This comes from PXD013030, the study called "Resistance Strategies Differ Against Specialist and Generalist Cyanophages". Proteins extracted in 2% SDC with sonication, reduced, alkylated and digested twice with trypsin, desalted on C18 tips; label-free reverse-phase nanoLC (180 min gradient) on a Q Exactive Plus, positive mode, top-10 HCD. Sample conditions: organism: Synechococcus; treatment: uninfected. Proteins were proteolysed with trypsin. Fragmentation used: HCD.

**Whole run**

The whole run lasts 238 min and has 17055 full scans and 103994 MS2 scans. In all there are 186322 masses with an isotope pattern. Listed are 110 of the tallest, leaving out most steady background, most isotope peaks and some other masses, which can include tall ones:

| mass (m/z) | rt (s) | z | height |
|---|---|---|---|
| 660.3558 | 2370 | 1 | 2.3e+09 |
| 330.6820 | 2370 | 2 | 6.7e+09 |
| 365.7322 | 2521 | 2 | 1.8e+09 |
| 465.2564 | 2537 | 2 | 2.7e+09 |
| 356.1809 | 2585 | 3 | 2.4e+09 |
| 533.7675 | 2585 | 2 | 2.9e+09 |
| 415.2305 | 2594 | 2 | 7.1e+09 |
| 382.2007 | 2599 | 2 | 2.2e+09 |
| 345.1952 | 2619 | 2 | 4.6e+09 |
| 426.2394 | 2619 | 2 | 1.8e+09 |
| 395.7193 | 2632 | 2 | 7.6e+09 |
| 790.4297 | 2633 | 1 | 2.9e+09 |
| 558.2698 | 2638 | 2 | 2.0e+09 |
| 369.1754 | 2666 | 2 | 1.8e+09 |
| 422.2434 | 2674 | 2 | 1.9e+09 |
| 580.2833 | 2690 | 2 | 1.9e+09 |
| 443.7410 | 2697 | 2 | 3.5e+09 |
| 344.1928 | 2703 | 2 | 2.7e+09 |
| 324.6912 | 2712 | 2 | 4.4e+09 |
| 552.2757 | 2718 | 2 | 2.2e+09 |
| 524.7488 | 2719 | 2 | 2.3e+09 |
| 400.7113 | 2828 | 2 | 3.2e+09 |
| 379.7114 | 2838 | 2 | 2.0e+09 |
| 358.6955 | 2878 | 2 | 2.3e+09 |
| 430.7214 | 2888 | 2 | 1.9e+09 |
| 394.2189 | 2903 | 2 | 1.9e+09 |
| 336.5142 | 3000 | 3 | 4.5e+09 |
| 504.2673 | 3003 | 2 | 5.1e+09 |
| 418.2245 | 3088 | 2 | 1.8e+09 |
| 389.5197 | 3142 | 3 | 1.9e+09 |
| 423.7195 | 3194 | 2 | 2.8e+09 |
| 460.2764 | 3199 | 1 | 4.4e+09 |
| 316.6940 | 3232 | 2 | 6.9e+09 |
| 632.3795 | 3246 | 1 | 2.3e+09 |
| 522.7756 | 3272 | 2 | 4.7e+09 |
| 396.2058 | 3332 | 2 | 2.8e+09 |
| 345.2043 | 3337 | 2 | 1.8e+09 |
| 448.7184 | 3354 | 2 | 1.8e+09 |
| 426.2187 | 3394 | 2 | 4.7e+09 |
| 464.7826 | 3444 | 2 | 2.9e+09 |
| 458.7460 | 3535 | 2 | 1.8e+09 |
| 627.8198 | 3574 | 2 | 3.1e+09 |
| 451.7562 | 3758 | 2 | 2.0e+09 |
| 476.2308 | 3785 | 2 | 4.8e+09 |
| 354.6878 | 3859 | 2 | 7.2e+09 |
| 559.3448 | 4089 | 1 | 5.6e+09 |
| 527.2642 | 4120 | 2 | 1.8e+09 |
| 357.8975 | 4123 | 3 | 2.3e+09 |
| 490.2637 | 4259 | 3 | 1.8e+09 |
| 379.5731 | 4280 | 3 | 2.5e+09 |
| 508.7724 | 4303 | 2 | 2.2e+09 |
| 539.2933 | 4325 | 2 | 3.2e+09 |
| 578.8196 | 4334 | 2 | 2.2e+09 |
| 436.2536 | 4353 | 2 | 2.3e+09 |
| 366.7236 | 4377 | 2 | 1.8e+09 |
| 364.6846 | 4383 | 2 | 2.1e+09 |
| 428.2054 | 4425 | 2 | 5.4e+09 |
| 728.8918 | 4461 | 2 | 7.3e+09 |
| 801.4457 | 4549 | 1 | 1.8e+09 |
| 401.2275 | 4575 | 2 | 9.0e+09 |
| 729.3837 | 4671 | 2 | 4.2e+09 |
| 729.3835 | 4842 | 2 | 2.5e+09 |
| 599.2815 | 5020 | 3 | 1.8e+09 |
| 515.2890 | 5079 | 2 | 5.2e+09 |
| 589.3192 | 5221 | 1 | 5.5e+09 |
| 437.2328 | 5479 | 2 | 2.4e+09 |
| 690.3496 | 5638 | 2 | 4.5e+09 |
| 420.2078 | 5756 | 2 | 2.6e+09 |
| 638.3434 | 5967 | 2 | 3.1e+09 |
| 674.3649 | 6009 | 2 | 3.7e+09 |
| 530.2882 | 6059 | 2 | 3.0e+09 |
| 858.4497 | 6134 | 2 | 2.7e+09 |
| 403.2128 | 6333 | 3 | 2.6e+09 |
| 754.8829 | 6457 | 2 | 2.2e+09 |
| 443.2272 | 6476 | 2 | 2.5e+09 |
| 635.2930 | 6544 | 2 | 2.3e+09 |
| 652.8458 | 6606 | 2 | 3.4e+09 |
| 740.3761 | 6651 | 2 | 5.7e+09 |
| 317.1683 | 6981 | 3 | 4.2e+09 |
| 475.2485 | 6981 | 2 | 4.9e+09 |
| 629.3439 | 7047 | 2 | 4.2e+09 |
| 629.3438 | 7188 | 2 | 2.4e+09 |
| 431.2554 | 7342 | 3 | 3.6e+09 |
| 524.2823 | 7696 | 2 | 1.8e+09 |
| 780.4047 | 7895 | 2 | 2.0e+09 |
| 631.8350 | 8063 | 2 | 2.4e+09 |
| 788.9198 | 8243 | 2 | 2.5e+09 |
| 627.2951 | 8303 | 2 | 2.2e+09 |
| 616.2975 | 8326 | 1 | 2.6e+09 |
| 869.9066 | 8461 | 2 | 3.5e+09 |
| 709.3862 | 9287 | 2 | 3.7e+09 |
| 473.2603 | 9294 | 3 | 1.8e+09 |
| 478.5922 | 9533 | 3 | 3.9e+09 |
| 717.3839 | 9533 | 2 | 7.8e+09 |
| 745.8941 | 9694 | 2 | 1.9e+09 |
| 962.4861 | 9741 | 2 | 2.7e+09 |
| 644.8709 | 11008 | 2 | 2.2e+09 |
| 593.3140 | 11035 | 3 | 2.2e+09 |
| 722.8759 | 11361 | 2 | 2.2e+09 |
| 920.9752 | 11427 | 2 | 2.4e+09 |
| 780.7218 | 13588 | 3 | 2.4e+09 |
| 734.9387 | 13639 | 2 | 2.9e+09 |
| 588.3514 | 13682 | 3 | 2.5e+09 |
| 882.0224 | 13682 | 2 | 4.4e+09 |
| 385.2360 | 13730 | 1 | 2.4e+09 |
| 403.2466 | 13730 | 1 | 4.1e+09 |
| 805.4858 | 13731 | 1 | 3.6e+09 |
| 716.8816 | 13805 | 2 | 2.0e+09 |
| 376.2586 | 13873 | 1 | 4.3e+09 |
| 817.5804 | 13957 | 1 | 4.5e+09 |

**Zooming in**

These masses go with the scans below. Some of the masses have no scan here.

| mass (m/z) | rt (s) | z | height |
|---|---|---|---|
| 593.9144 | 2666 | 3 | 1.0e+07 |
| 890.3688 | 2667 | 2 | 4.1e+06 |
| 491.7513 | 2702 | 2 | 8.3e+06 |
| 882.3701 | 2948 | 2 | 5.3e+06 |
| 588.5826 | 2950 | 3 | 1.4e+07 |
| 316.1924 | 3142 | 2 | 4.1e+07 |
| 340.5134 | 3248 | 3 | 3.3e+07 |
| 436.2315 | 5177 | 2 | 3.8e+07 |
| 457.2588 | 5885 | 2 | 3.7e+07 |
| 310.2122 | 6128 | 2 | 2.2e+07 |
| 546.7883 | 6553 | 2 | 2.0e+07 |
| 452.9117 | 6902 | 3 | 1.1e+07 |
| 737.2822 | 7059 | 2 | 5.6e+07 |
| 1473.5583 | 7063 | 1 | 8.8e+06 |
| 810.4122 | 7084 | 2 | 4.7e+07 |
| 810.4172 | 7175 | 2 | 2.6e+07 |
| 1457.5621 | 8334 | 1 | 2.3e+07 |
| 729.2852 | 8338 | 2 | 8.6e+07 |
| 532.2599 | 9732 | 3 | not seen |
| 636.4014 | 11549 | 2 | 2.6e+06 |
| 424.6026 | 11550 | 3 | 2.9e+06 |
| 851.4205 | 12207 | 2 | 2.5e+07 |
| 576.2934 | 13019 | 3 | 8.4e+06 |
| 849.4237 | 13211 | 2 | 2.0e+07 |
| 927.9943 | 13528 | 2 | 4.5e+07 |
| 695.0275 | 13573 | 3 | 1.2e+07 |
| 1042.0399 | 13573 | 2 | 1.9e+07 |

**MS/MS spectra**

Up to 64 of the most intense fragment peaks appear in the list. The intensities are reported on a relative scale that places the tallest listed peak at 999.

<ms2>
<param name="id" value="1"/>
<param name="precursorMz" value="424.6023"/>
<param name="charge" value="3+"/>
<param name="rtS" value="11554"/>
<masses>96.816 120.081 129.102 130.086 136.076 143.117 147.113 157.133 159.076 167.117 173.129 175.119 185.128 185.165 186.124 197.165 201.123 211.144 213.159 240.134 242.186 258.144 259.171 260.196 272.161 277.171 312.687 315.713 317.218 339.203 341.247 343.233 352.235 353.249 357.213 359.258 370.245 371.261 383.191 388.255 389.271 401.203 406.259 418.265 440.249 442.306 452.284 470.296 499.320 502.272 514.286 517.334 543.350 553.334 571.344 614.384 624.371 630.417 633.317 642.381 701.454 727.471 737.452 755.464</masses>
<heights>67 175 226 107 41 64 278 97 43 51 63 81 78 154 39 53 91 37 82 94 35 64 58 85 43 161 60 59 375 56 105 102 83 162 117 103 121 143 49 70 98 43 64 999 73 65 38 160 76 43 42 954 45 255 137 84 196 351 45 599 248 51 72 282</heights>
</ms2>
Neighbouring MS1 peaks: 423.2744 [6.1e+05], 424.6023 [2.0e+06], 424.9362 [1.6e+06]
Candidate: KLDLTALVTGLK - secure
Peak labels:
- 147.113: y1+
- 260.196: y2+
- 317.218: y3+
- 418.265: y4+
- 517.334: y5+
- 259.171: y5++
- 630.417: y6+
- 315.713: y6++
- 701.454: y7+
- 242.186: b2+
- 357.213: b3+
- 470.296: b4+
- 571.344: b5+
- 642.381: b6+
- 755.464: b7+
- 129.102: y1-H2O+
- 130.086: y1-NH3+
- 201.123: y4-NH3++
- 499.320: y5-H2O+
- 339.203: b3-H2O+
- 452.284: b4-H2O+
- 553.334: b5-H2O+
- 277.171: b5-H2O++
- 624.371: b6-H2O+
- 312.687: b6-H2O++
- 737.452: b7-H2O+
- 543.350: a5+
- 614.384: a6+
- 727.471: a7+
- 157.133: int AL-CO
- 159.076: int TG
- 185.128: int AL
- 185.165: int LV-CO
- 213.159: int LV
- 240.134: int VTG-H2O
- 258.144: int VTG
- 272.161: int TGL
- 401.203: int DLTA

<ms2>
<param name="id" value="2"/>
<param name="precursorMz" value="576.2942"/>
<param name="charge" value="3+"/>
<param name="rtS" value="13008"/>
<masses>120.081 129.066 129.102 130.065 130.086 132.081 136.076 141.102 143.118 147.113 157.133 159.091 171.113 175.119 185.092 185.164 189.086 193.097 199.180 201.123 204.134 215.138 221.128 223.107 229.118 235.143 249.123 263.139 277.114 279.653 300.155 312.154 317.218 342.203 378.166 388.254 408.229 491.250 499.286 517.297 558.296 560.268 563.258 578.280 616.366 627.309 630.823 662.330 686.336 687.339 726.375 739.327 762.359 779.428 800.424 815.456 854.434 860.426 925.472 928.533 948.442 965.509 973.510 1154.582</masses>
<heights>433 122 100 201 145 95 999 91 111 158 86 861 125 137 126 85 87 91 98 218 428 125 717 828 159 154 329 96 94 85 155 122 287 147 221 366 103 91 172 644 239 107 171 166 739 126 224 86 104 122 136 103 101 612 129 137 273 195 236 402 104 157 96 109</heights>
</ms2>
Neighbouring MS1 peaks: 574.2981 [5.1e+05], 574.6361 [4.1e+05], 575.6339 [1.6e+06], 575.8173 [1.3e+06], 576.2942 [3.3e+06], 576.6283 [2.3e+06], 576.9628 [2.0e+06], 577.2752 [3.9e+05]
Candidate: none found

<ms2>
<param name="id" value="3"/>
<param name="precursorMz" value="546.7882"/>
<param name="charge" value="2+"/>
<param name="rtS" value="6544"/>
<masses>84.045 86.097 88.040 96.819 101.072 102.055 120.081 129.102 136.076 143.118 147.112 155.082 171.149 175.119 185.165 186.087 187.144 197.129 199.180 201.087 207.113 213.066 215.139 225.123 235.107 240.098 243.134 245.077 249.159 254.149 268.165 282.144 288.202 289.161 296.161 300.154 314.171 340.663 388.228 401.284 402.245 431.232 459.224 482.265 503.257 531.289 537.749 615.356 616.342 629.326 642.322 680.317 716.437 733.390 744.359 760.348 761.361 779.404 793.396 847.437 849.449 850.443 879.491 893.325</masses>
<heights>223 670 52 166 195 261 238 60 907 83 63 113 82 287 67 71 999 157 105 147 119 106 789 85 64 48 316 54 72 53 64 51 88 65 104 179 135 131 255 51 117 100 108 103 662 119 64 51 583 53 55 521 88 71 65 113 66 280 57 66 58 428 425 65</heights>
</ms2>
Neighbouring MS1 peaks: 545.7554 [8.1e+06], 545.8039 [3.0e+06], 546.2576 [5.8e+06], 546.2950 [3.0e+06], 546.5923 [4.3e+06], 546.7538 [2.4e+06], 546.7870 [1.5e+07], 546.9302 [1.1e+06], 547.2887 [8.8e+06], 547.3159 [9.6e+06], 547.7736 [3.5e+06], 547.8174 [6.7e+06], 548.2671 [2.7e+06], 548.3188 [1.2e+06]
Candidate: ELAYLN[+0.9840]GGVR - secure
Peak labels:
- 175.119: y1+
- 388.228: y4+
- 503.257: y5+
- 616.342: y6+
- 779.404: y7+
- 850.443: y8+
- 482.265: y9++
- 243.134: b2+
- 314.171: b3+
- 225.123: b2-H2O+
- 296.161: b3-H2O+
- 459.224: b4-H2O+
- 744.359: b7-H2O+
- 102.055: a1+
- 215.139: a2+
- 207.113: int AY-CO
- 235.107: int AY
- 84.045: Imm-E-H2O
- 86.097: Imm-L/I
- 136.076: Imm-Y

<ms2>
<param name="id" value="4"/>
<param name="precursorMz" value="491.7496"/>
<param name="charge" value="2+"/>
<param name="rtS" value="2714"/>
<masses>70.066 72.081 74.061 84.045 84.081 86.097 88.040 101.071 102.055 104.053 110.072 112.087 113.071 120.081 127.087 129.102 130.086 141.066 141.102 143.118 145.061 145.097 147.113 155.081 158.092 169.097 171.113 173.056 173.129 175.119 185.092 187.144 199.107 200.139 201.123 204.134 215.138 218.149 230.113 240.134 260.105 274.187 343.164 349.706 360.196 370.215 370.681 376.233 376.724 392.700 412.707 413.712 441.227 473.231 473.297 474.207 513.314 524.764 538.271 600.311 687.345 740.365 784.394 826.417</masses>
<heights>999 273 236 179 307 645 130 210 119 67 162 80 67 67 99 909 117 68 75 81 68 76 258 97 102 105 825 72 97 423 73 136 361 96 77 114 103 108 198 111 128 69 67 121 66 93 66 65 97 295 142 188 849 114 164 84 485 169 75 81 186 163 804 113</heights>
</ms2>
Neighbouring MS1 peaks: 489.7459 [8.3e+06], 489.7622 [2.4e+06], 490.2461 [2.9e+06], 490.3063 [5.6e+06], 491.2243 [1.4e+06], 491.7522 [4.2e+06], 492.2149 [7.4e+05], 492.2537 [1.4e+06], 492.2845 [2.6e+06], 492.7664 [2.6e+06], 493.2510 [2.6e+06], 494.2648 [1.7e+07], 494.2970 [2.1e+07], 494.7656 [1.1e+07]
Candidate: TPPSAEQPR - secure
Peak labels:
- 175.119: y1+
- 600.311: y5+
- 687.345: y6+
- 784.394: y7+
- 392.700: y7++
- 441.227: y8++
- 199.107: b2+
- 158.092: y1-NH3+
- 74.061: a1+
- 171.113: a2+
- 70.066: Imm-P
- 84.045: Imm-E-H2O
- 101.071: Imm-Q
- 102.055: Imm-E
- 112.087: Imm-R-NH3

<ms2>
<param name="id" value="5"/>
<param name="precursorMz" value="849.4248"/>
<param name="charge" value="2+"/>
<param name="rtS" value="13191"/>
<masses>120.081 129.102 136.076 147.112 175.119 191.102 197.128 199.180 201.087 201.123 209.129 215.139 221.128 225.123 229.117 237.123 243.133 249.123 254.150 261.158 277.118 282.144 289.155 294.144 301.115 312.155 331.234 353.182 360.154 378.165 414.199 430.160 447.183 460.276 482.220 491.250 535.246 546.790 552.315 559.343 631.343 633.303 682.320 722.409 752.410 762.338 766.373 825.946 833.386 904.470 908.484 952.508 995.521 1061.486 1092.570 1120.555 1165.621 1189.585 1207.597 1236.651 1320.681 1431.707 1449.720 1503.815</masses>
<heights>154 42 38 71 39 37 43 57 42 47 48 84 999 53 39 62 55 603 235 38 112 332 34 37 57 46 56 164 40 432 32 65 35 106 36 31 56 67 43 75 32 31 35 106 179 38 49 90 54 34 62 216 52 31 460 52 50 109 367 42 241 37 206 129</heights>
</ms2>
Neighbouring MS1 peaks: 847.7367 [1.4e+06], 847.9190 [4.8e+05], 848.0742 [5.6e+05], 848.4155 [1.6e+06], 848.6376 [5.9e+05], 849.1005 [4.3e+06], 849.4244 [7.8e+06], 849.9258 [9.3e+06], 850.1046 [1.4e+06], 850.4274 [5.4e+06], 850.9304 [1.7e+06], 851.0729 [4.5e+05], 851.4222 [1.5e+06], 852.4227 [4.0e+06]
Candidate: TFELS[+27.9949]PSWYVEALK - probable
Peak labels:
- 147.112: y1+
- 331.234: y3+
- 460.276: y4+
- 559.343: y5+
- 722.409: y6+
- 908.484: y7+
- 995.521: y8+
- 1092.570: y9+
- 546.790: y9++
- 1207.597: y10+
- 1320.681: y11+
- 1449.720: y12+
- 249.123: b2+
- 378.165: b3+
- 491.250: b4+
- 129.102: y1-H2O+
- 1189.585: y10-H2O+
- 1431.707: y12-H2O+
- 360.154: b3-H2O+
- 221.128: a2+
- 201.087: int EA
- 201.123: int LS[+27.9949]-CO
- 215.139: int EL-CO
- 225.123: int EL-H2O
- 229.117: int LS[+27.9949]
- 243.133: int EL
- 277.118: int FE
- 633.303: int PSWYV
- 120.081: Imm-F
- 136.076: Imm-Y

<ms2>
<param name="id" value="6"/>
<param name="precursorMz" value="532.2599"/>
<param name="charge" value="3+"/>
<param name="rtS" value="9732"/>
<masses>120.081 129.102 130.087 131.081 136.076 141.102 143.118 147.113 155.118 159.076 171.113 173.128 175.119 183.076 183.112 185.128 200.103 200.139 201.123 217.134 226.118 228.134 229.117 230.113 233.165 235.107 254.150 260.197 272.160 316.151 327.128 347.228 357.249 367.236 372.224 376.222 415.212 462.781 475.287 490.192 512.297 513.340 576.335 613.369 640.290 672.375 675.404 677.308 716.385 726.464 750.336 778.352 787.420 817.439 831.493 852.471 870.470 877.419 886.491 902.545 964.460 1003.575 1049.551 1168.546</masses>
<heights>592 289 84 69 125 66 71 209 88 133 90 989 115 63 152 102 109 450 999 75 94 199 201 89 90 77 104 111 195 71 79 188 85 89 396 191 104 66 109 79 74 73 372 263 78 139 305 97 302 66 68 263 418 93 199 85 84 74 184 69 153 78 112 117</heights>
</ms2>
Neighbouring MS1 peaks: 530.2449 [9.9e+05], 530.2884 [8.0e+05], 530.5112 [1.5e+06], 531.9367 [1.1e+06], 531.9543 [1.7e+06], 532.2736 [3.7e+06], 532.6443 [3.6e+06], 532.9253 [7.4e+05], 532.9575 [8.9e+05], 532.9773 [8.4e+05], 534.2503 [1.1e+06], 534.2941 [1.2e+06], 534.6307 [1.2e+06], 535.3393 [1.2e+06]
Candidate: NLAQGFSVTFDHMK - secure
Peak labels:
- 147.113: y1+
- 415.212: y3+
- 677.308: y5+
- 778.352: y6+
- 877.419: y7+
- 964.460: y8+
- 1168.546: y10+
- 228.134: b2+
- 129.102: y1-H2O+
- 130.087: y1-NH3+
- 640.290: y11-NH3++
- 200.139: a2+
- 120.081: Imm-F
Likely co-fragmented peptide: DIFSQTAGVVTVTQK, charge 3, m/z 531.95; its peaks: b2+ 229.117, y3+ 376.222, y4+ 475.287, y5+ 576.335, y6+ 675.404, y8+ 831.493, y10+ 1003.575

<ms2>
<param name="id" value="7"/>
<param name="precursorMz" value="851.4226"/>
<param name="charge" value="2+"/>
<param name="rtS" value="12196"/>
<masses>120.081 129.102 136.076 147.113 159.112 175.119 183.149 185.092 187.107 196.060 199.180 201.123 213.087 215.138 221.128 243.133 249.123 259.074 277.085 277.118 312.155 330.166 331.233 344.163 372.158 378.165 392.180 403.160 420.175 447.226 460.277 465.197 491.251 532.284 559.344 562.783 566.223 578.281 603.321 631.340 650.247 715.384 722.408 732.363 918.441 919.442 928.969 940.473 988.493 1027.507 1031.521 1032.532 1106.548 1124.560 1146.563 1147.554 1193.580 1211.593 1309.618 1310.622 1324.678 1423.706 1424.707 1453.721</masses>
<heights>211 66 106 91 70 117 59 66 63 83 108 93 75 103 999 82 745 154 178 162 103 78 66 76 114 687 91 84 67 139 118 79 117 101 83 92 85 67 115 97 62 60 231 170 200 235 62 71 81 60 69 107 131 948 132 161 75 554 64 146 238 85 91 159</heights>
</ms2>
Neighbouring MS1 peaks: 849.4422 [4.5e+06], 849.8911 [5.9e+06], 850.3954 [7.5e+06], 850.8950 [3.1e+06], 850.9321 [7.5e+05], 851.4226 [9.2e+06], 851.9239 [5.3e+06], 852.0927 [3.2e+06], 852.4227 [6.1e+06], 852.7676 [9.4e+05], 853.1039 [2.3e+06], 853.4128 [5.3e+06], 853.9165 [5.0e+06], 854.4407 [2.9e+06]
Against scan 5, the neutral mass is about 4.00 Da heavier. Shared peaks include that scan's b2+, b3+, b4+, y1+, y3+, y4+, y5+ and y6+. Moved by the same mass: scan 5's y10+ to 1211.593, y11+ to 1324.678, y12+ to 1453.721.
Candidate: TFELSPSW[+31.9898]YVEALK - probable
Peak labels:
- 147.113: y1+
- 331.233: y3+
- 460.277: y4+
- 559.344: y5+
- 722.408: y6+
- 940.473: y7+
- 1027.507: y8+
- 1124.560: y9+
- 562.783: y9++
- 1211.593: y10+
- 1324.678: y11+
- 1453.721: y12+
- 249.123: b2+
- 378.165: b3+
- 491.251: b4+
- 578.281: b5+
- 129.102: y1-H2O+
- 1106.548: y9-H2O+
- 1193.580: y10-H2O+
- 221.128: a2+
- 185.092: int SP
- 201.123: int LS
- 215.138: int EL-CO
- 243.133: int EL
- 277.118: int FE
- 312.155: int ELS-H2O
- 330.166: int ELS
- 392.180: int YVE
- 403.160: int PSW[+31.9898]
- 566.223: int PSW[+31.9898]Y
- 120.081: Imm-F
- 136.076: Imm-Y

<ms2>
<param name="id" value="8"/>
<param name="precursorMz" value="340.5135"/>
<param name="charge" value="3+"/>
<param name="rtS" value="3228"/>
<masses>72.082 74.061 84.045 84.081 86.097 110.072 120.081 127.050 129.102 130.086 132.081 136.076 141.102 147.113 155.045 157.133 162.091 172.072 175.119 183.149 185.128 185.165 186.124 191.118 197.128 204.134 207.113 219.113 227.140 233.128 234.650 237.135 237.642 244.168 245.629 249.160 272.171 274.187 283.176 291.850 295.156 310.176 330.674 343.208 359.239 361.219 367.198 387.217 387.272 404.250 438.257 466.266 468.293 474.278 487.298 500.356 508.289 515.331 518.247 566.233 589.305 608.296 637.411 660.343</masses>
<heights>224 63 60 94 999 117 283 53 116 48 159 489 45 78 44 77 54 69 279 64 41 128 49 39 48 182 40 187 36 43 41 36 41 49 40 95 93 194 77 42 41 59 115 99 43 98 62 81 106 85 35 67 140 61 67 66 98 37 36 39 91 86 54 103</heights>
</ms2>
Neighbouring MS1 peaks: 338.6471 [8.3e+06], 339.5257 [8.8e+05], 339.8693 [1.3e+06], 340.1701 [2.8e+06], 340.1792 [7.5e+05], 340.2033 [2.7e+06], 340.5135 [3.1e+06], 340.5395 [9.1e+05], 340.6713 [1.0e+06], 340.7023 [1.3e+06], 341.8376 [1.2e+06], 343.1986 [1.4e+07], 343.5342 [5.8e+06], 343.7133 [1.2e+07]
Candidate: no confident match

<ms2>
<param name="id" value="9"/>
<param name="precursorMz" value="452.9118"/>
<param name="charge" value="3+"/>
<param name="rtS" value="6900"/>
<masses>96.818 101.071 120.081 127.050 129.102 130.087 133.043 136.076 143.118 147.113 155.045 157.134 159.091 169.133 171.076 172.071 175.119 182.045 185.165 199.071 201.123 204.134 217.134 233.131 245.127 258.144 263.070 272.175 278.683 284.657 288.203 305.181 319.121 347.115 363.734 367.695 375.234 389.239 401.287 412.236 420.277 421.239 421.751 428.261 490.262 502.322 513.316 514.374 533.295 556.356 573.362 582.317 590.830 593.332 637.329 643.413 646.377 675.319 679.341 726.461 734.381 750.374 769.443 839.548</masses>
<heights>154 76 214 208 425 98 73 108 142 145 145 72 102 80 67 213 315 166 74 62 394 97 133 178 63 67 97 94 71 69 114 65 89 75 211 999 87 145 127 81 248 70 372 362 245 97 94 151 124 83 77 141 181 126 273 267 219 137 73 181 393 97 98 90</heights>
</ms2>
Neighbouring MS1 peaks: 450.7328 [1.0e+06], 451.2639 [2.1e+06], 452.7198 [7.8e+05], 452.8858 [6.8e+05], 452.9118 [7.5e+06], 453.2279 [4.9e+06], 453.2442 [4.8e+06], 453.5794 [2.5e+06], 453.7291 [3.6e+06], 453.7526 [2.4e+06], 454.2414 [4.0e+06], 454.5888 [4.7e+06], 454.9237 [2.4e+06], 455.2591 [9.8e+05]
Candidate: GNC[+57.0215]WIGIKPGVR - secure
Peak labels:
- 175.119: y1+
- 428.261: y4+
- 556.356: y5+
- 278.683: y5++
- 726.461: y7+
- 363.734: y7++
- 839.548: y8+
- 420.277: y8++
- 513.316: y9++
- 593.332: y10++
- 172.071: b2+
- 155.045: b2-NH3+
- 133.043: Imm-C(cam)
- 159.091: Imm-W

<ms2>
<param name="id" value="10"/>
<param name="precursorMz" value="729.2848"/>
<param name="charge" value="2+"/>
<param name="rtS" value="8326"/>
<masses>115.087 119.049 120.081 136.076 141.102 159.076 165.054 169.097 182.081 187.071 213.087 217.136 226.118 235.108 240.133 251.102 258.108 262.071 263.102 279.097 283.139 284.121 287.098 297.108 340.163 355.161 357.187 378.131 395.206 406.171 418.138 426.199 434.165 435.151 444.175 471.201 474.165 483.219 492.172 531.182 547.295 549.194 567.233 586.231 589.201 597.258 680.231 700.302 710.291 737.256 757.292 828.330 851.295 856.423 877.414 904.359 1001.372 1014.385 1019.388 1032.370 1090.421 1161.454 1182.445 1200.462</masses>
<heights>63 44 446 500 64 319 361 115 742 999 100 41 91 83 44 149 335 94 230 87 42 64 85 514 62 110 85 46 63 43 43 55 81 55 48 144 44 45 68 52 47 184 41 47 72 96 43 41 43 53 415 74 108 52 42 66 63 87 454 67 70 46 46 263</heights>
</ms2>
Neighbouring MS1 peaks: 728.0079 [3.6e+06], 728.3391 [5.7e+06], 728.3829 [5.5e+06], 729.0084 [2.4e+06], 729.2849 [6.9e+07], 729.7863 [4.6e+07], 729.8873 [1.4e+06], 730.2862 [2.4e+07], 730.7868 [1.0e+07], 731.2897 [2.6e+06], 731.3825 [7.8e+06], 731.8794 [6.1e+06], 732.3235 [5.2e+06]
Candidate: DAAPAGGGMGGGDFDY - secure
Peak labels:
- 182.081: y1+
- 297.108: y2+
- 444.175: y3+
- 1032.370: y11+
- 1200.462: y13+
- 187.071: b2+
- 258.108: b3+
- 355.161: b4+
- 426.199: b5+
- 483.219: b6+
- 597.258: b8+
- 1014.385: b13+
- 1161.454: b14+
- 279.097: y2-H2O+
- 1182.445: y13-H2O+
- 710.291: b9-H2O+
- 159.076: a2+
- 141.102: int AP-CO
- 169.097: int AP
- 226.118: int PAG
- 235.108: int DF-CO
- 240.133: int AAP
- 263.102: int DF
- 283.139: int PAGG
- 287.098: int GGGD
- 340.163: int PAGGG
- 378.131: int DFD
- 435.151: int GDFD
- 471.201: int PAGGGM
- 120.081: Imm-F
- 136.076: Imm-Y

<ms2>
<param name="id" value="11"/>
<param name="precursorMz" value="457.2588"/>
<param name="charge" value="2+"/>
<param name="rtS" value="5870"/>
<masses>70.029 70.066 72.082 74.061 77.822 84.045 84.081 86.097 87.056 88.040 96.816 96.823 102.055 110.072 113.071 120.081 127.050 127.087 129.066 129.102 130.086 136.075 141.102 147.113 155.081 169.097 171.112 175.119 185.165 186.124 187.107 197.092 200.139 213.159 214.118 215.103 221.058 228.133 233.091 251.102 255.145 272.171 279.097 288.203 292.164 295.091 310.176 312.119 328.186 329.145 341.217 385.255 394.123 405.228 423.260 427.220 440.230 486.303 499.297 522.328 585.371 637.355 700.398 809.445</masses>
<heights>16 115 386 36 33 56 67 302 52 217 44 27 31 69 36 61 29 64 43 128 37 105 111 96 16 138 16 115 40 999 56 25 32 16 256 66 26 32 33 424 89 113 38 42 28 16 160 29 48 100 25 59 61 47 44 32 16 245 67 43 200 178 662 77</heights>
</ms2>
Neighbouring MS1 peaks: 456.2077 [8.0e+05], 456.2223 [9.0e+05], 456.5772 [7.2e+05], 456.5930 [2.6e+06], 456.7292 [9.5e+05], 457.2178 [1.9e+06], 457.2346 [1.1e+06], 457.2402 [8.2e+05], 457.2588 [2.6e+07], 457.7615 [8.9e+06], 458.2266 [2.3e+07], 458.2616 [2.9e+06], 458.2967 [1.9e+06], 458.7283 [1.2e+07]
Candidate: NVDVTIPR - secure
Peak labels:
- 175.119: y1+
- 272.171: y2+
- 385.255: y3+
- 486.303: y4+
- 585.371: y5+
- 700.398: y6+
- 214.118: b2+
- 329.145: b3+
- 255.145: y2-NH3+
- 197.092: b2-NH3+
- 312.119: b3-NH3+
- 87.056: a1+
- 186.124: a2+
- 187.107: int VD-CO
- 215.103: int VD
- 70.066: Imm-P
- 72.082: Imm-V
- 74.061: Imm-T
- 86.097: Imm-L/I
- 88.040: Imm-D
Likely co-fragmented peptide: DYDVIYK, charge 2, m/z 458.23; its peaks: y1+ 147.113, b2+ 279.097, y2+ 310.176, b3+ 394.123, y3+ 423.260, y4+ 522.328, y5+ 637.355

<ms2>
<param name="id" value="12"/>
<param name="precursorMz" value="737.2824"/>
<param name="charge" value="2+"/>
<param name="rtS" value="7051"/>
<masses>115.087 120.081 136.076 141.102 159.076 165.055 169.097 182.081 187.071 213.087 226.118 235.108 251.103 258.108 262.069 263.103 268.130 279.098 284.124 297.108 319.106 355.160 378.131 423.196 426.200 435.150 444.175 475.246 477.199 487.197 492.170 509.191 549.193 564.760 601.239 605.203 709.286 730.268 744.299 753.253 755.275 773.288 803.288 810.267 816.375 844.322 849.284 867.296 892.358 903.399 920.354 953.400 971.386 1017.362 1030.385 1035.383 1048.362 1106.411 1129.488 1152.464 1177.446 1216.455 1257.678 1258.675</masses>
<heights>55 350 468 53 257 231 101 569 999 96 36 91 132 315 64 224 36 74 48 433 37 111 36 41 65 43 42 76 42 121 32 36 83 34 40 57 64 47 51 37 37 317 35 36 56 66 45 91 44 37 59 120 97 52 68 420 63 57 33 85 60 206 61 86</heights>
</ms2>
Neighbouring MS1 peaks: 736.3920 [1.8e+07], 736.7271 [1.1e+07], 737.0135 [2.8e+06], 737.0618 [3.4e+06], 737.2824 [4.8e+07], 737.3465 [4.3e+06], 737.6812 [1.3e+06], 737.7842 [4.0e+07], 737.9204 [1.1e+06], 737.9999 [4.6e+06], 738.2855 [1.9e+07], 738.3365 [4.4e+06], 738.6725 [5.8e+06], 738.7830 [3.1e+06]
Compared with scan 10, this peptide measures about 16.00 Da heavier. Recurring here: that scan's b2+, b3+, b4+, b5+, y1+, y2+ and y3+. Shifted by that mass: that scan's b13+ to 1030.385, b14+ to 1177.446, y11+ to 1048.362, y13+ to 1216.455.
Candidate: DAAPAGGGM[+15.9949]GGGDFDY - secure
Peak labels:
- 182.081: y1+
- 297.108: y2+
- 444.175: y3+
- 730.268: y7+
- 1048.362: y11+
- 1216.455: y13+
- 187.071: b2+
- 258.108: b3+
- 355.160: b4+
- 426.200: b5+
- 744.299: b9+
- 1030.385: b13+
- 1177.446: b14+
- 279.098: y2-H2O+
- 1152.464: y13-CH4SO+
- 159.076: a2+
- 141.102: int AP-CO
- 169.097: int AP
- 226.118: int PAG
- 235.108: int DF-CO
- 263.103: int DF
- 319.106: int GGGM[+15.9949]
- 378.131: int DFD
- 435.150: int GDFD
- 487.197: int PAGGGM[+15.9949]
- 120.081: Imm-F
- 136.076: Imm-Y

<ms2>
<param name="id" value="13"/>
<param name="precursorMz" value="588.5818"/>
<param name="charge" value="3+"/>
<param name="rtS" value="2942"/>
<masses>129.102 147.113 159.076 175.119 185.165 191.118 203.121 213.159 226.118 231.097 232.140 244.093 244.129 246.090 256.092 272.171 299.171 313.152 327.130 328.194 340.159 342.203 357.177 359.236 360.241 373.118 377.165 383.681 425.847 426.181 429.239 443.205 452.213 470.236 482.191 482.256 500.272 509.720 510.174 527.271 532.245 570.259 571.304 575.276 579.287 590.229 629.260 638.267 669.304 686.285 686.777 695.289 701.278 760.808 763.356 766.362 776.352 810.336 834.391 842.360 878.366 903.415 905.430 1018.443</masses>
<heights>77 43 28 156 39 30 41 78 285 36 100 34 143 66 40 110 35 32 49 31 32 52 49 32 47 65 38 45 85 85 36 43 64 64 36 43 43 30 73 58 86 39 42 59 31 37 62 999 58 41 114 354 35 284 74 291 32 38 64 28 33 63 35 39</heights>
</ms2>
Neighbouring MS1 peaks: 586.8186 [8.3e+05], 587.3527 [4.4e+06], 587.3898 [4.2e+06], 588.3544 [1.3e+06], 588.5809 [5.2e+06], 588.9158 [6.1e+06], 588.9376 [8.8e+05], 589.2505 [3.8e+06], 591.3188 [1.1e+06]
Candidate: GSVMNPC[+57.0215]DHPHGGGEGR - secure
Peak labels:
- 175.119: y1+
- 232.140: y2+
- 532.245: y6+
- 669.304: y7+
- 766.362: y8+
- 383.681: y8++
- 903.415: y9+
- 452.213: y9++
- 1018.443: y10+
- 509.720: y10++
- 638.267: y12++
- 695.289: y13++
- 760.808: y14++
- 810.336: y15++
- 244.129: b3+
- 443.205: y9-H2O++
- 629.260: y12-H2O++
- 686.285: y13-H2O++
- 686.777: y13-NH3++
- 226.118: b3-H2O+
- 244.093: int GGE
- 246.090: int MN
- 373.118: int PC[+57.0215]D
- 510.174: int PC[+57.0215]DH

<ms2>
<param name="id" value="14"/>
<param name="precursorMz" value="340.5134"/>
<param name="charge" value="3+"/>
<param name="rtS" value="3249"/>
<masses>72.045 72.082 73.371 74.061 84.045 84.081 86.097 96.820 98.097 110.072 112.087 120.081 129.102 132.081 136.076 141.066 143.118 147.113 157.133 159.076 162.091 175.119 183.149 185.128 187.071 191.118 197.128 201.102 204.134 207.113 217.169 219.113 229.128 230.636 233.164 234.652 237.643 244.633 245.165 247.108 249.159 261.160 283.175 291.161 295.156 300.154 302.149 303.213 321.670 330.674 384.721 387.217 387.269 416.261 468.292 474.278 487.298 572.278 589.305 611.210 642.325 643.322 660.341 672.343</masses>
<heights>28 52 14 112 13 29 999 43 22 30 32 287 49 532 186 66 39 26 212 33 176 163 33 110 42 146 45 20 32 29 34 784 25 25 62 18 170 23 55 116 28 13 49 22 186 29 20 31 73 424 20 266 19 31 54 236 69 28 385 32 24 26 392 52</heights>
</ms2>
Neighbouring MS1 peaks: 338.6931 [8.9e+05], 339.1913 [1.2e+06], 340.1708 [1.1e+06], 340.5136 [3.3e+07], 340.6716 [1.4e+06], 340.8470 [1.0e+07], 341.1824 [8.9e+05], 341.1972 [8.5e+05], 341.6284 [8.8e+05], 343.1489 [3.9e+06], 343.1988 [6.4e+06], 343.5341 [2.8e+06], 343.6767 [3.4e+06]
Candidate: unassigned

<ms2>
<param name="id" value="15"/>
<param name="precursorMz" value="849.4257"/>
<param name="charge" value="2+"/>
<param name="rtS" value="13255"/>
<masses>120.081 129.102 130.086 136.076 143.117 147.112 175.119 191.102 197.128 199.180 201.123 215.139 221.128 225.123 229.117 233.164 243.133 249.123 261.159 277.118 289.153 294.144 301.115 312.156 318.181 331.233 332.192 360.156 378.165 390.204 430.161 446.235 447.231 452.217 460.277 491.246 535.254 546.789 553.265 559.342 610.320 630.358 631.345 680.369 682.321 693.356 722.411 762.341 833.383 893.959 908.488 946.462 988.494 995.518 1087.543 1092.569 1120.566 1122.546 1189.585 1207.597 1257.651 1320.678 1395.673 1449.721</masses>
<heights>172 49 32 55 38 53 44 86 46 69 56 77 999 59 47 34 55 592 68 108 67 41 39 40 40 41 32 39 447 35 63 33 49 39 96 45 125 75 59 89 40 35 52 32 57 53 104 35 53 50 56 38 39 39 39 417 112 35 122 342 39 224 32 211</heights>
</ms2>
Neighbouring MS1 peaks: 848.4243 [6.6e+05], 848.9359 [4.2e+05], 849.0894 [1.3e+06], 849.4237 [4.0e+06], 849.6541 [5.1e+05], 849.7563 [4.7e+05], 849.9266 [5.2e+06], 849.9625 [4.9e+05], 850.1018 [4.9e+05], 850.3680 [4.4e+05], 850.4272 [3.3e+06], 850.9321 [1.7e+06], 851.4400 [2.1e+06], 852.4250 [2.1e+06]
The same precursor as scan 5. Recurring here: scan 5's y6+, y7+, y8+, y9+, y9++, y10+, y11+ and y12+.
Candidate: TFELS[+27.9949]PSWYVEALK - probable
Peak labels:
- 147.112: y1+
- 331.233: y3+
- 460.277: y4+
- 559.342: y5+
- 722.411: y6+
- 908.488: y7+
- 995.518: y8+
- 1092.569: y9+
- 546.789: y9++
- 1207.597: y10+
- 1320.678: y11+
- 1449.721: y12+
- 249.123: b2+
- 378.165: b3+
- 491.246: b4+
- 129.102: y1-H2O+
- 130.086: y1-NH3+
- 446.235: y7-NH3++
- 1189.585: y10-H2O+
- 360.156: b3-H2O+
- 221.128: a2+
- 201.123: int LS[+27.9949]-CO
- 215.139: int EL-CO
- 225.123: int EL-H2O
- 229.117: int LS[+27.9949]
- 243.133: int EL
- 277.118: int FE
- 390.204: int FEL
- 762.341: int PSWYVE
- 120.081: Imm-F
- 136.076: Imm-Y

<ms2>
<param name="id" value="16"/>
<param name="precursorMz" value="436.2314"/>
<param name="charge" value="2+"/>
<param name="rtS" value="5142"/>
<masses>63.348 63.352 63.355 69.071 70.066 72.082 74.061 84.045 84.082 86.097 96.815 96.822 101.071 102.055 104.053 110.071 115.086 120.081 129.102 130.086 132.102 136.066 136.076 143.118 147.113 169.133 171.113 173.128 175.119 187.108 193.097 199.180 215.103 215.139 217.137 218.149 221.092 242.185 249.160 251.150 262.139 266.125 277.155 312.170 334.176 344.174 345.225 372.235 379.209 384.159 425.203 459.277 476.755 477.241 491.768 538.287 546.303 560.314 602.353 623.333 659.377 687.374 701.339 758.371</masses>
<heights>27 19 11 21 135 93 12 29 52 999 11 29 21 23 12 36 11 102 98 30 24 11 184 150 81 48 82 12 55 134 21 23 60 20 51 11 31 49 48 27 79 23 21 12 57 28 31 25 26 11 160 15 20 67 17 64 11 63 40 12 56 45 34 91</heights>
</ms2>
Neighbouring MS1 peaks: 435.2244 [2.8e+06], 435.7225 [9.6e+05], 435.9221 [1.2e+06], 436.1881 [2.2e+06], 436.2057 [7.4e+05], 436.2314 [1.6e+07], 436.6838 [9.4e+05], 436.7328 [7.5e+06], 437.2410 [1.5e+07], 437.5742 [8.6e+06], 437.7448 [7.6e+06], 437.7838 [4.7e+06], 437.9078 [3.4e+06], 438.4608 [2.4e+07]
Candidate: LGYIYDK - secure
Peak labels:
- 147.113: y1+
- 262.139: y2+
- 425.203: y3+
- 538.287: y4+
- 758.371: y6+
- 171.113: b2+
- 334.176: b3+
- 129.102: y1-H2O+
- 130.086: y1-NH3+
- 143.118: a2+
- 193.097: int GY-CO
- 221.092: int GY
- 249.160: int YI-CO
- 277.155: int YI
- 84.082: Imm-K-NH3
- 86.097: Imm-L/I
- 136.076: Imm-Y

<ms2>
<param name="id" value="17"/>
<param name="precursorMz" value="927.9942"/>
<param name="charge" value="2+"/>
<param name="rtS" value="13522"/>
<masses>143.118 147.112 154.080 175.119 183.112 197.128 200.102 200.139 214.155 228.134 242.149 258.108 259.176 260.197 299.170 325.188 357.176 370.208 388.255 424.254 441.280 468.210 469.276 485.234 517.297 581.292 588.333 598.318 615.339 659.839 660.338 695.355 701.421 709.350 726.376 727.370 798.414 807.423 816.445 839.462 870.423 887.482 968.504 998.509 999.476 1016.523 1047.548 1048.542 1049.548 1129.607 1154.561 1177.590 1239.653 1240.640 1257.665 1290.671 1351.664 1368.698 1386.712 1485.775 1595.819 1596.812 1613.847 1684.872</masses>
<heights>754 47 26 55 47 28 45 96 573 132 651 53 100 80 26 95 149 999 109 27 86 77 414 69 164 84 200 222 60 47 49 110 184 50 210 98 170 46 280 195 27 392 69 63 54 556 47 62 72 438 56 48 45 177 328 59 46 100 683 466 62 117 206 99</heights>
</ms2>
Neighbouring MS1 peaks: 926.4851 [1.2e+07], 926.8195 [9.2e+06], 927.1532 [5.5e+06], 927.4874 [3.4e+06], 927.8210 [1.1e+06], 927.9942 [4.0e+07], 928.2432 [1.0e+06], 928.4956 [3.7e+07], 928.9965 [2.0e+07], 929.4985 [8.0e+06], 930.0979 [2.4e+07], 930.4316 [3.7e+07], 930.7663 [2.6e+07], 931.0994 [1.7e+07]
Candidate: no reliable match

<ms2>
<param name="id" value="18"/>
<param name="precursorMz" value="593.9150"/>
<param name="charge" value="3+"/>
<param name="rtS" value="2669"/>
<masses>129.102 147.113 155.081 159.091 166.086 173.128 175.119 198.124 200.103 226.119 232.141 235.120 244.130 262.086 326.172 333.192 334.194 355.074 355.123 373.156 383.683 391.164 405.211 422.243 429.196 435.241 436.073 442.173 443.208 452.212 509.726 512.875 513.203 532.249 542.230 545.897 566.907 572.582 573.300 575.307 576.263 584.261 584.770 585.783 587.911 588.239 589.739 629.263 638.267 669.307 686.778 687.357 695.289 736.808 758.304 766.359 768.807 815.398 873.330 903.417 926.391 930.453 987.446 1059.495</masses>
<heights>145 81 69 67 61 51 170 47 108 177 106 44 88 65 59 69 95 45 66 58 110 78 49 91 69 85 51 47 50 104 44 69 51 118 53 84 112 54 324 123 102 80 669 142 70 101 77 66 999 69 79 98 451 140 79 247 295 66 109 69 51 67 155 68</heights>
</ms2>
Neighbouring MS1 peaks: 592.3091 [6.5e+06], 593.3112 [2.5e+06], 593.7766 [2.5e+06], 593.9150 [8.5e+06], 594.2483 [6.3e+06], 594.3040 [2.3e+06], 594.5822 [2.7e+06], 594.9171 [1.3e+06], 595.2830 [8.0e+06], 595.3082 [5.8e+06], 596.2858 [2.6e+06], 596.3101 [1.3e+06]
Against scan 13, this peptide measures about 16.00 Da heavier. Shared peaks include that scan's y7+, y8+, y8++, y9+, y9++, y10++, y12++ and y13++. Moved by the same mass, divided by the ion's charge: that scan's y14++ to 768.807.
Candidate: GSVM[+15.9949]NPC[+57.0215]DHPHGGGEGR - secure
Peak labels:
- 175.119: y1+
- 232.141: y2+
- 532.249: y6+
- 669.307: y7+
- 766.359: y8+
- 383.683: y8++
- 903.417: y9+
- 452.212: y9++
- 509.726: y10++
- 589.739: y11++
- 638.267: y12++
- 695.289: y13++
- 768.807: y14++
- 512.875: y14+++
- 545.897: y15+++
- 244.130: b3+
- 391.164: b4+
- 443.208: y9-H2O++
- 629.263: y12-H2O++
- 686.778: y13-NH3++
- 736.808: y14-CH4SO++
- 226.119: b3-H2O+
- 373.156: b4-H2O+
- 572.582: p-CH4SO+++
- 587.911: p-H2O+++
- 588.239: p-NH3+++
- 235.120: int HP
- 262.086: int M[+15.9949]N
- 429.196: int HPHG

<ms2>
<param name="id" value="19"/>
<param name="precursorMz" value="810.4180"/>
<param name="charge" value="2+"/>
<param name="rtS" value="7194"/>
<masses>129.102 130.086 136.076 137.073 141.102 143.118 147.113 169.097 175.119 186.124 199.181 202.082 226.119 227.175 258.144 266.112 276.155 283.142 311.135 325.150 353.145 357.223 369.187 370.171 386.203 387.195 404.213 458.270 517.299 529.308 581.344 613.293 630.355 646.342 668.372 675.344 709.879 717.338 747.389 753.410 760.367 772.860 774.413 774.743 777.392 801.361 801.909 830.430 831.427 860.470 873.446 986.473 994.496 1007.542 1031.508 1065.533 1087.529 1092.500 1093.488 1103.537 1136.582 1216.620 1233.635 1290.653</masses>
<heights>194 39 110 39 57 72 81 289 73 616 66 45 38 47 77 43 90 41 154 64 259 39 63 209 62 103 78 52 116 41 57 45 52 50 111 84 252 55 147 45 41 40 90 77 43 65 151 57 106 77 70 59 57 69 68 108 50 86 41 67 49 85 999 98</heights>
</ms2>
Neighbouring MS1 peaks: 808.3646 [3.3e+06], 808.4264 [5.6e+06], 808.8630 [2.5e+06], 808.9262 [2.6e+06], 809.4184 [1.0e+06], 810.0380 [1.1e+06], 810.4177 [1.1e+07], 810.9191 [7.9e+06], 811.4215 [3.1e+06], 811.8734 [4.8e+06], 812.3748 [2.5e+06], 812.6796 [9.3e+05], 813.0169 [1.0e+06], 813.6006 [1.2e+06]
Candidate: SNK[+57.0215]PEFITEIQEK - favoured
Peak labels:
- 147.113: y1+
- 276.155: y2+
- 404.213: y3+
- 517.299: y4+
- 646.342: y5+
- 747.389: y6+
- 860.470: y7+
- 1007.542: y8+
- 1136.582: y9+
- 1233.635: y10+
- 709.879: y11++
- 202.082: b2+
- 387.195: b3+
- 613.293: b5+
- 760.367: b6+
- 873.446: b7+
- 1103.537: b9+
- 1216.620: b10+
- 129.102: y1-H2O+
- 130.086: y1-NH3+
- 258.144: y2-H2O+
- 386.203: y3-H2O+
- 369.187: b3-H2O+
- 370.171: b3-NH3+
- 801.909: p-NH3++

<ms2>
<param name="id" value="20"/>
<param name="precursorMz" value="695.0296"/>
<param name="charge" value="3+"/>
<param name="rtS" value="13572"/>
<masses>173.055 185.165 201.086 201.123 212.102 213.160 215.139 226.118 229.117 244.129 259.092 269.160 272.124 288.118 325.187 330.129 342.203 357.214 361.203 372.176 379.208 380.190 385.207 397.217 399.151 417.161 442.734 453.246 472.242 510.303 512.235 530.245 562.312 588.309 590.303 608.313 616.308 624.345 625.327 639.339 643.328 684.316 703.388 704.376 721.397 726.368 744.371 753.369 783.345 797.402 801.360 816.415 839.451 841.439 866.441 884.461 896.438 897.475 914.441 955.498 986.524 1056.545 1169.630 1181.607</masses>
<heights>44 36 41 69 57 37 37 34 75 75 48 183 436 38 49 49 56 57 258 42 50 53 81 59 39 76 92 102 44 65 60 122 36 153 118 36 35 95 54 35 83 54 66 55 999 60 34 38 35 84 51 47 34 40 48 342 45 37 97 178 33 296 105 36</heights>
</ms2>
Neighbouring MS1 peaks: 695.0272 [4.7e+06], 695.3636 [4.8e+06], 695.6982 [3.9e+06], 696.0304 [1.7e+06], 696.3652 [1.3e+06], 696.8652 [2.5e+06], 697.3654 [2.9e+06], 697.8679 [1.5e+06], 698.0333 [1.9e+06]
Candidate: GDVLSAEELLTAYPNLQHL - secure
Peak labels:
- 269.160: y2+
- 397.217: y3+
- 510.303: y4+
- 624.345: y5+
- 721.397: y6+
- 361.203: y6++
- 884.461: y7+
- 442.734: y7++
- 955.498: y8+
- 1056.545: y9+
- 1169.630: y10+
- 173.055: b2+
- 272.124: b3+
- 385.207: b4+
- 472.242: b5+
- 801.360: b8+
- 914.441: b9+
- 379.208: y3-H2O+
- 380.190: y3-NH3+
- 704.376: y6-NH3+
- 897.475: y16-H2O++
- 783.345: b8-H2O+
- 896.438: b9-H2O+
- 1181.607: b12-H2O+
- 244.129: a3+
- 357.214: a4+
- 185.165: int VL-CO
- 201.086: int AE
- 201.123: int LS
- 212.102: int PN
- 213.160: int VL
- 215.139: int LT
- 259.092: int EE
- 288.118: int SAE
- 325.187: int PNL
- 330.129: int AEE
- 372.176: int EEL
- 417.161: int SAEE
- 453.246: int PNLQ
- 590.303: int PNLQH
Likely co-fragmented peptide: DLLVLDEVQAGLDIPSTQR, charge 3, m/z 694.71; its peaks: b2+ 229.117, b3+ 342.203, y5+ 588.309, y7+ 816.415, y9+ 986.524

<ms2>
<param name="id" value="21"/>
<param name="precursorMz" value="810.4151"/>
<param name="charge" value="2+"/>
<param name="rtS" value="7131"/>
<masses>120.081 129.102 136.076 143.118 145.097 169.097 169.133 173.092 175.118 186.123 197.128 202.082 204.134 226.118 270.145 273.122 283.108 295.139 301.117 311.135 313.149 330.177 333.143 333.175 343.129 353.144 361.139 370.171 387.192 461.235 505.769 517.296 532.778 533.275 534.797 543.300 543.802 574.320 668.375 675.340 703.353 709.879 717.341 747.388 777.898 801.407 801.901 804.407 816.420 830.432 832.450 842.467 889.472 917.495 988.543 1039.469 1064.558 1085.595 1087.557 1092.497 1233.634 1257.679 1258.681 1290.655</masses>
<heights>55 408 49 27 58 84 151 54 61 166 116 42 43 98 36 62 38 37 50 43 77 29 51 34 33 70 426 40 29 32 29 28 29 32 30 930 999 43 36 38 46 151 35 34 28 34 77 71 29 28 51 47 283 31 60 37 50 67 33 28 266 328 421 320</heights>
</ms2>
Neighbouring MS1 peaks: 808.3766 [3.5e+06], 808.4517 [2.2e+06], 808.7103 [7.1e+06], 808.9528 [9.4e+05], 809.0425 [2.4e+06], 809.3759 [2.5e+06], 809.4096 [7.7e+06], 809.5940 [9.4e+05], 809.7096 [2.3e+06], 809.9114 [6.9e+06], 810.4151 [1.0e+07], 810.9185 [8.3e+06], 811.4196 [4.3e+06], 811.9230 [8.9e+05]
Candidate: unassigned

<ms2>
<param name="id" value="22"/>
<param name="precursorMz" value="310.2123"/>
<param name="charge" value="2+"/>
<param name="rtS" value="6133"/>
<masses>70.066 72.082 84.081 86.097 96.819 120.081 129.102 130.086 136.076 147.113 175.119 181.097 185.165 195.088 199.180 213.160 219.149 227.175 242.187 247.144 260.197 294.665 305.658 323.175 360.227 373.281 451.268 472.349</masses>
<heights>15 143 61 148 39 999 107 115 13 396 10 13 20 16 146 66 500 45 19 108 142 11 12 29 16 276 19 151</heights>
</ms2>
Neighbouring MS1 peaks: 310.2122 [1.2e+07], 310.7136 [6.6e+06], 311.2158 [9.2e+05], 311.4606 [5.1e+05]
Candidate: unidentified

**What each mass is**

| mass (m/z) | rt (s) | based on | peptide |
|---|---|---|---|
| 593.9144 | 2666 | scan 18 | GSVM[+15.9949]NPC[+57.0215]DHPHGGGEGR |
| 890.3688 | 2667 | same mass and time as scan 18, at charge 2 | GSVM[+15.9949]NPC[+57.0215]DHPHGGGEGR |
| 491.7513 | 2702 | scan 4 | TPPSAEQPR |
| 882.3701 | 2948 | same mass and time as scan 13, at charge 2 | GSVMNPC[+57.0215]DHPHGGGEGR |
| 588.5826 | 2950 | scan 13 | GSVMNPC[+57.0215]DHPHGGGEGR |
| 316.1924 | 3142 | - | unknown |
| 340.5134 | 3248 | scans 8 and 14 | unknown |
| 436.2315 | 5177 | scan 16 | LGYIYDK |
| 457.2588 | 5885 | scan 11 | NVDVTIPR |
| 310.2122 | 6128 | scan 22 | unknown |
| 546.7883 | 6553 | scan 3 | ELAYLN[+0.9840]GGVR |
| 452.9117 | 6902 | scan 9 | GNC[+57.0215]WIGIKPGVR |
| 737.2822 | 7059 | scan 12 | DAAPAGGGM[+15.9949]GGGDFDY |
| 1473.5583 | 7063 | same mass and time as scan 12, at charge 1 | DAAPAGGGM[+15.9949]GGGDFDY |
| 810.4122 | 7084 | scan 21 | unknown |
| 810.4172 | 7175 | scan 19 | SNK[+57.0215]PEFITEIQEK (uncertain) |
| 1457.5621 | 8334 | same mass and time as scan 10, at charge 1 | DAAPAGGGMGGGDFDY |
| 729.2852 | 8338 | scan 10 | DAAPAGGGMGGGDFDY |
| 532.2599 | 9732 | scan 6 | NLAQGFSVTFDHMK |
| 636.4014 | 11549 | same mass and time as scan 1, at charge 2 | KLDLTALVTGLK |
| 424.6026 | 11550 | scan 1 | KLDLTALVTGLK |
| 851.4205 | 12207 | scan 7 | TFELSPSW[+31.9898]YVEALK |
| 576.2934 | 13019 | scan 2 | unknown |
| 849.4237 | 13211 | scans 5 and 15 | TFELS[+27.9949]PSWYVEALK |
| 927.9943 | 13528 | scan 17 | unknown |
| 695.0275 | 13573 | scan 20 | GDVLSAEELLTAYPNLQHL |
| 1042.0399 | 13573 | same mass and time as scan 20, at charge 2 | GDVLSAEELLTAYPNLQHL |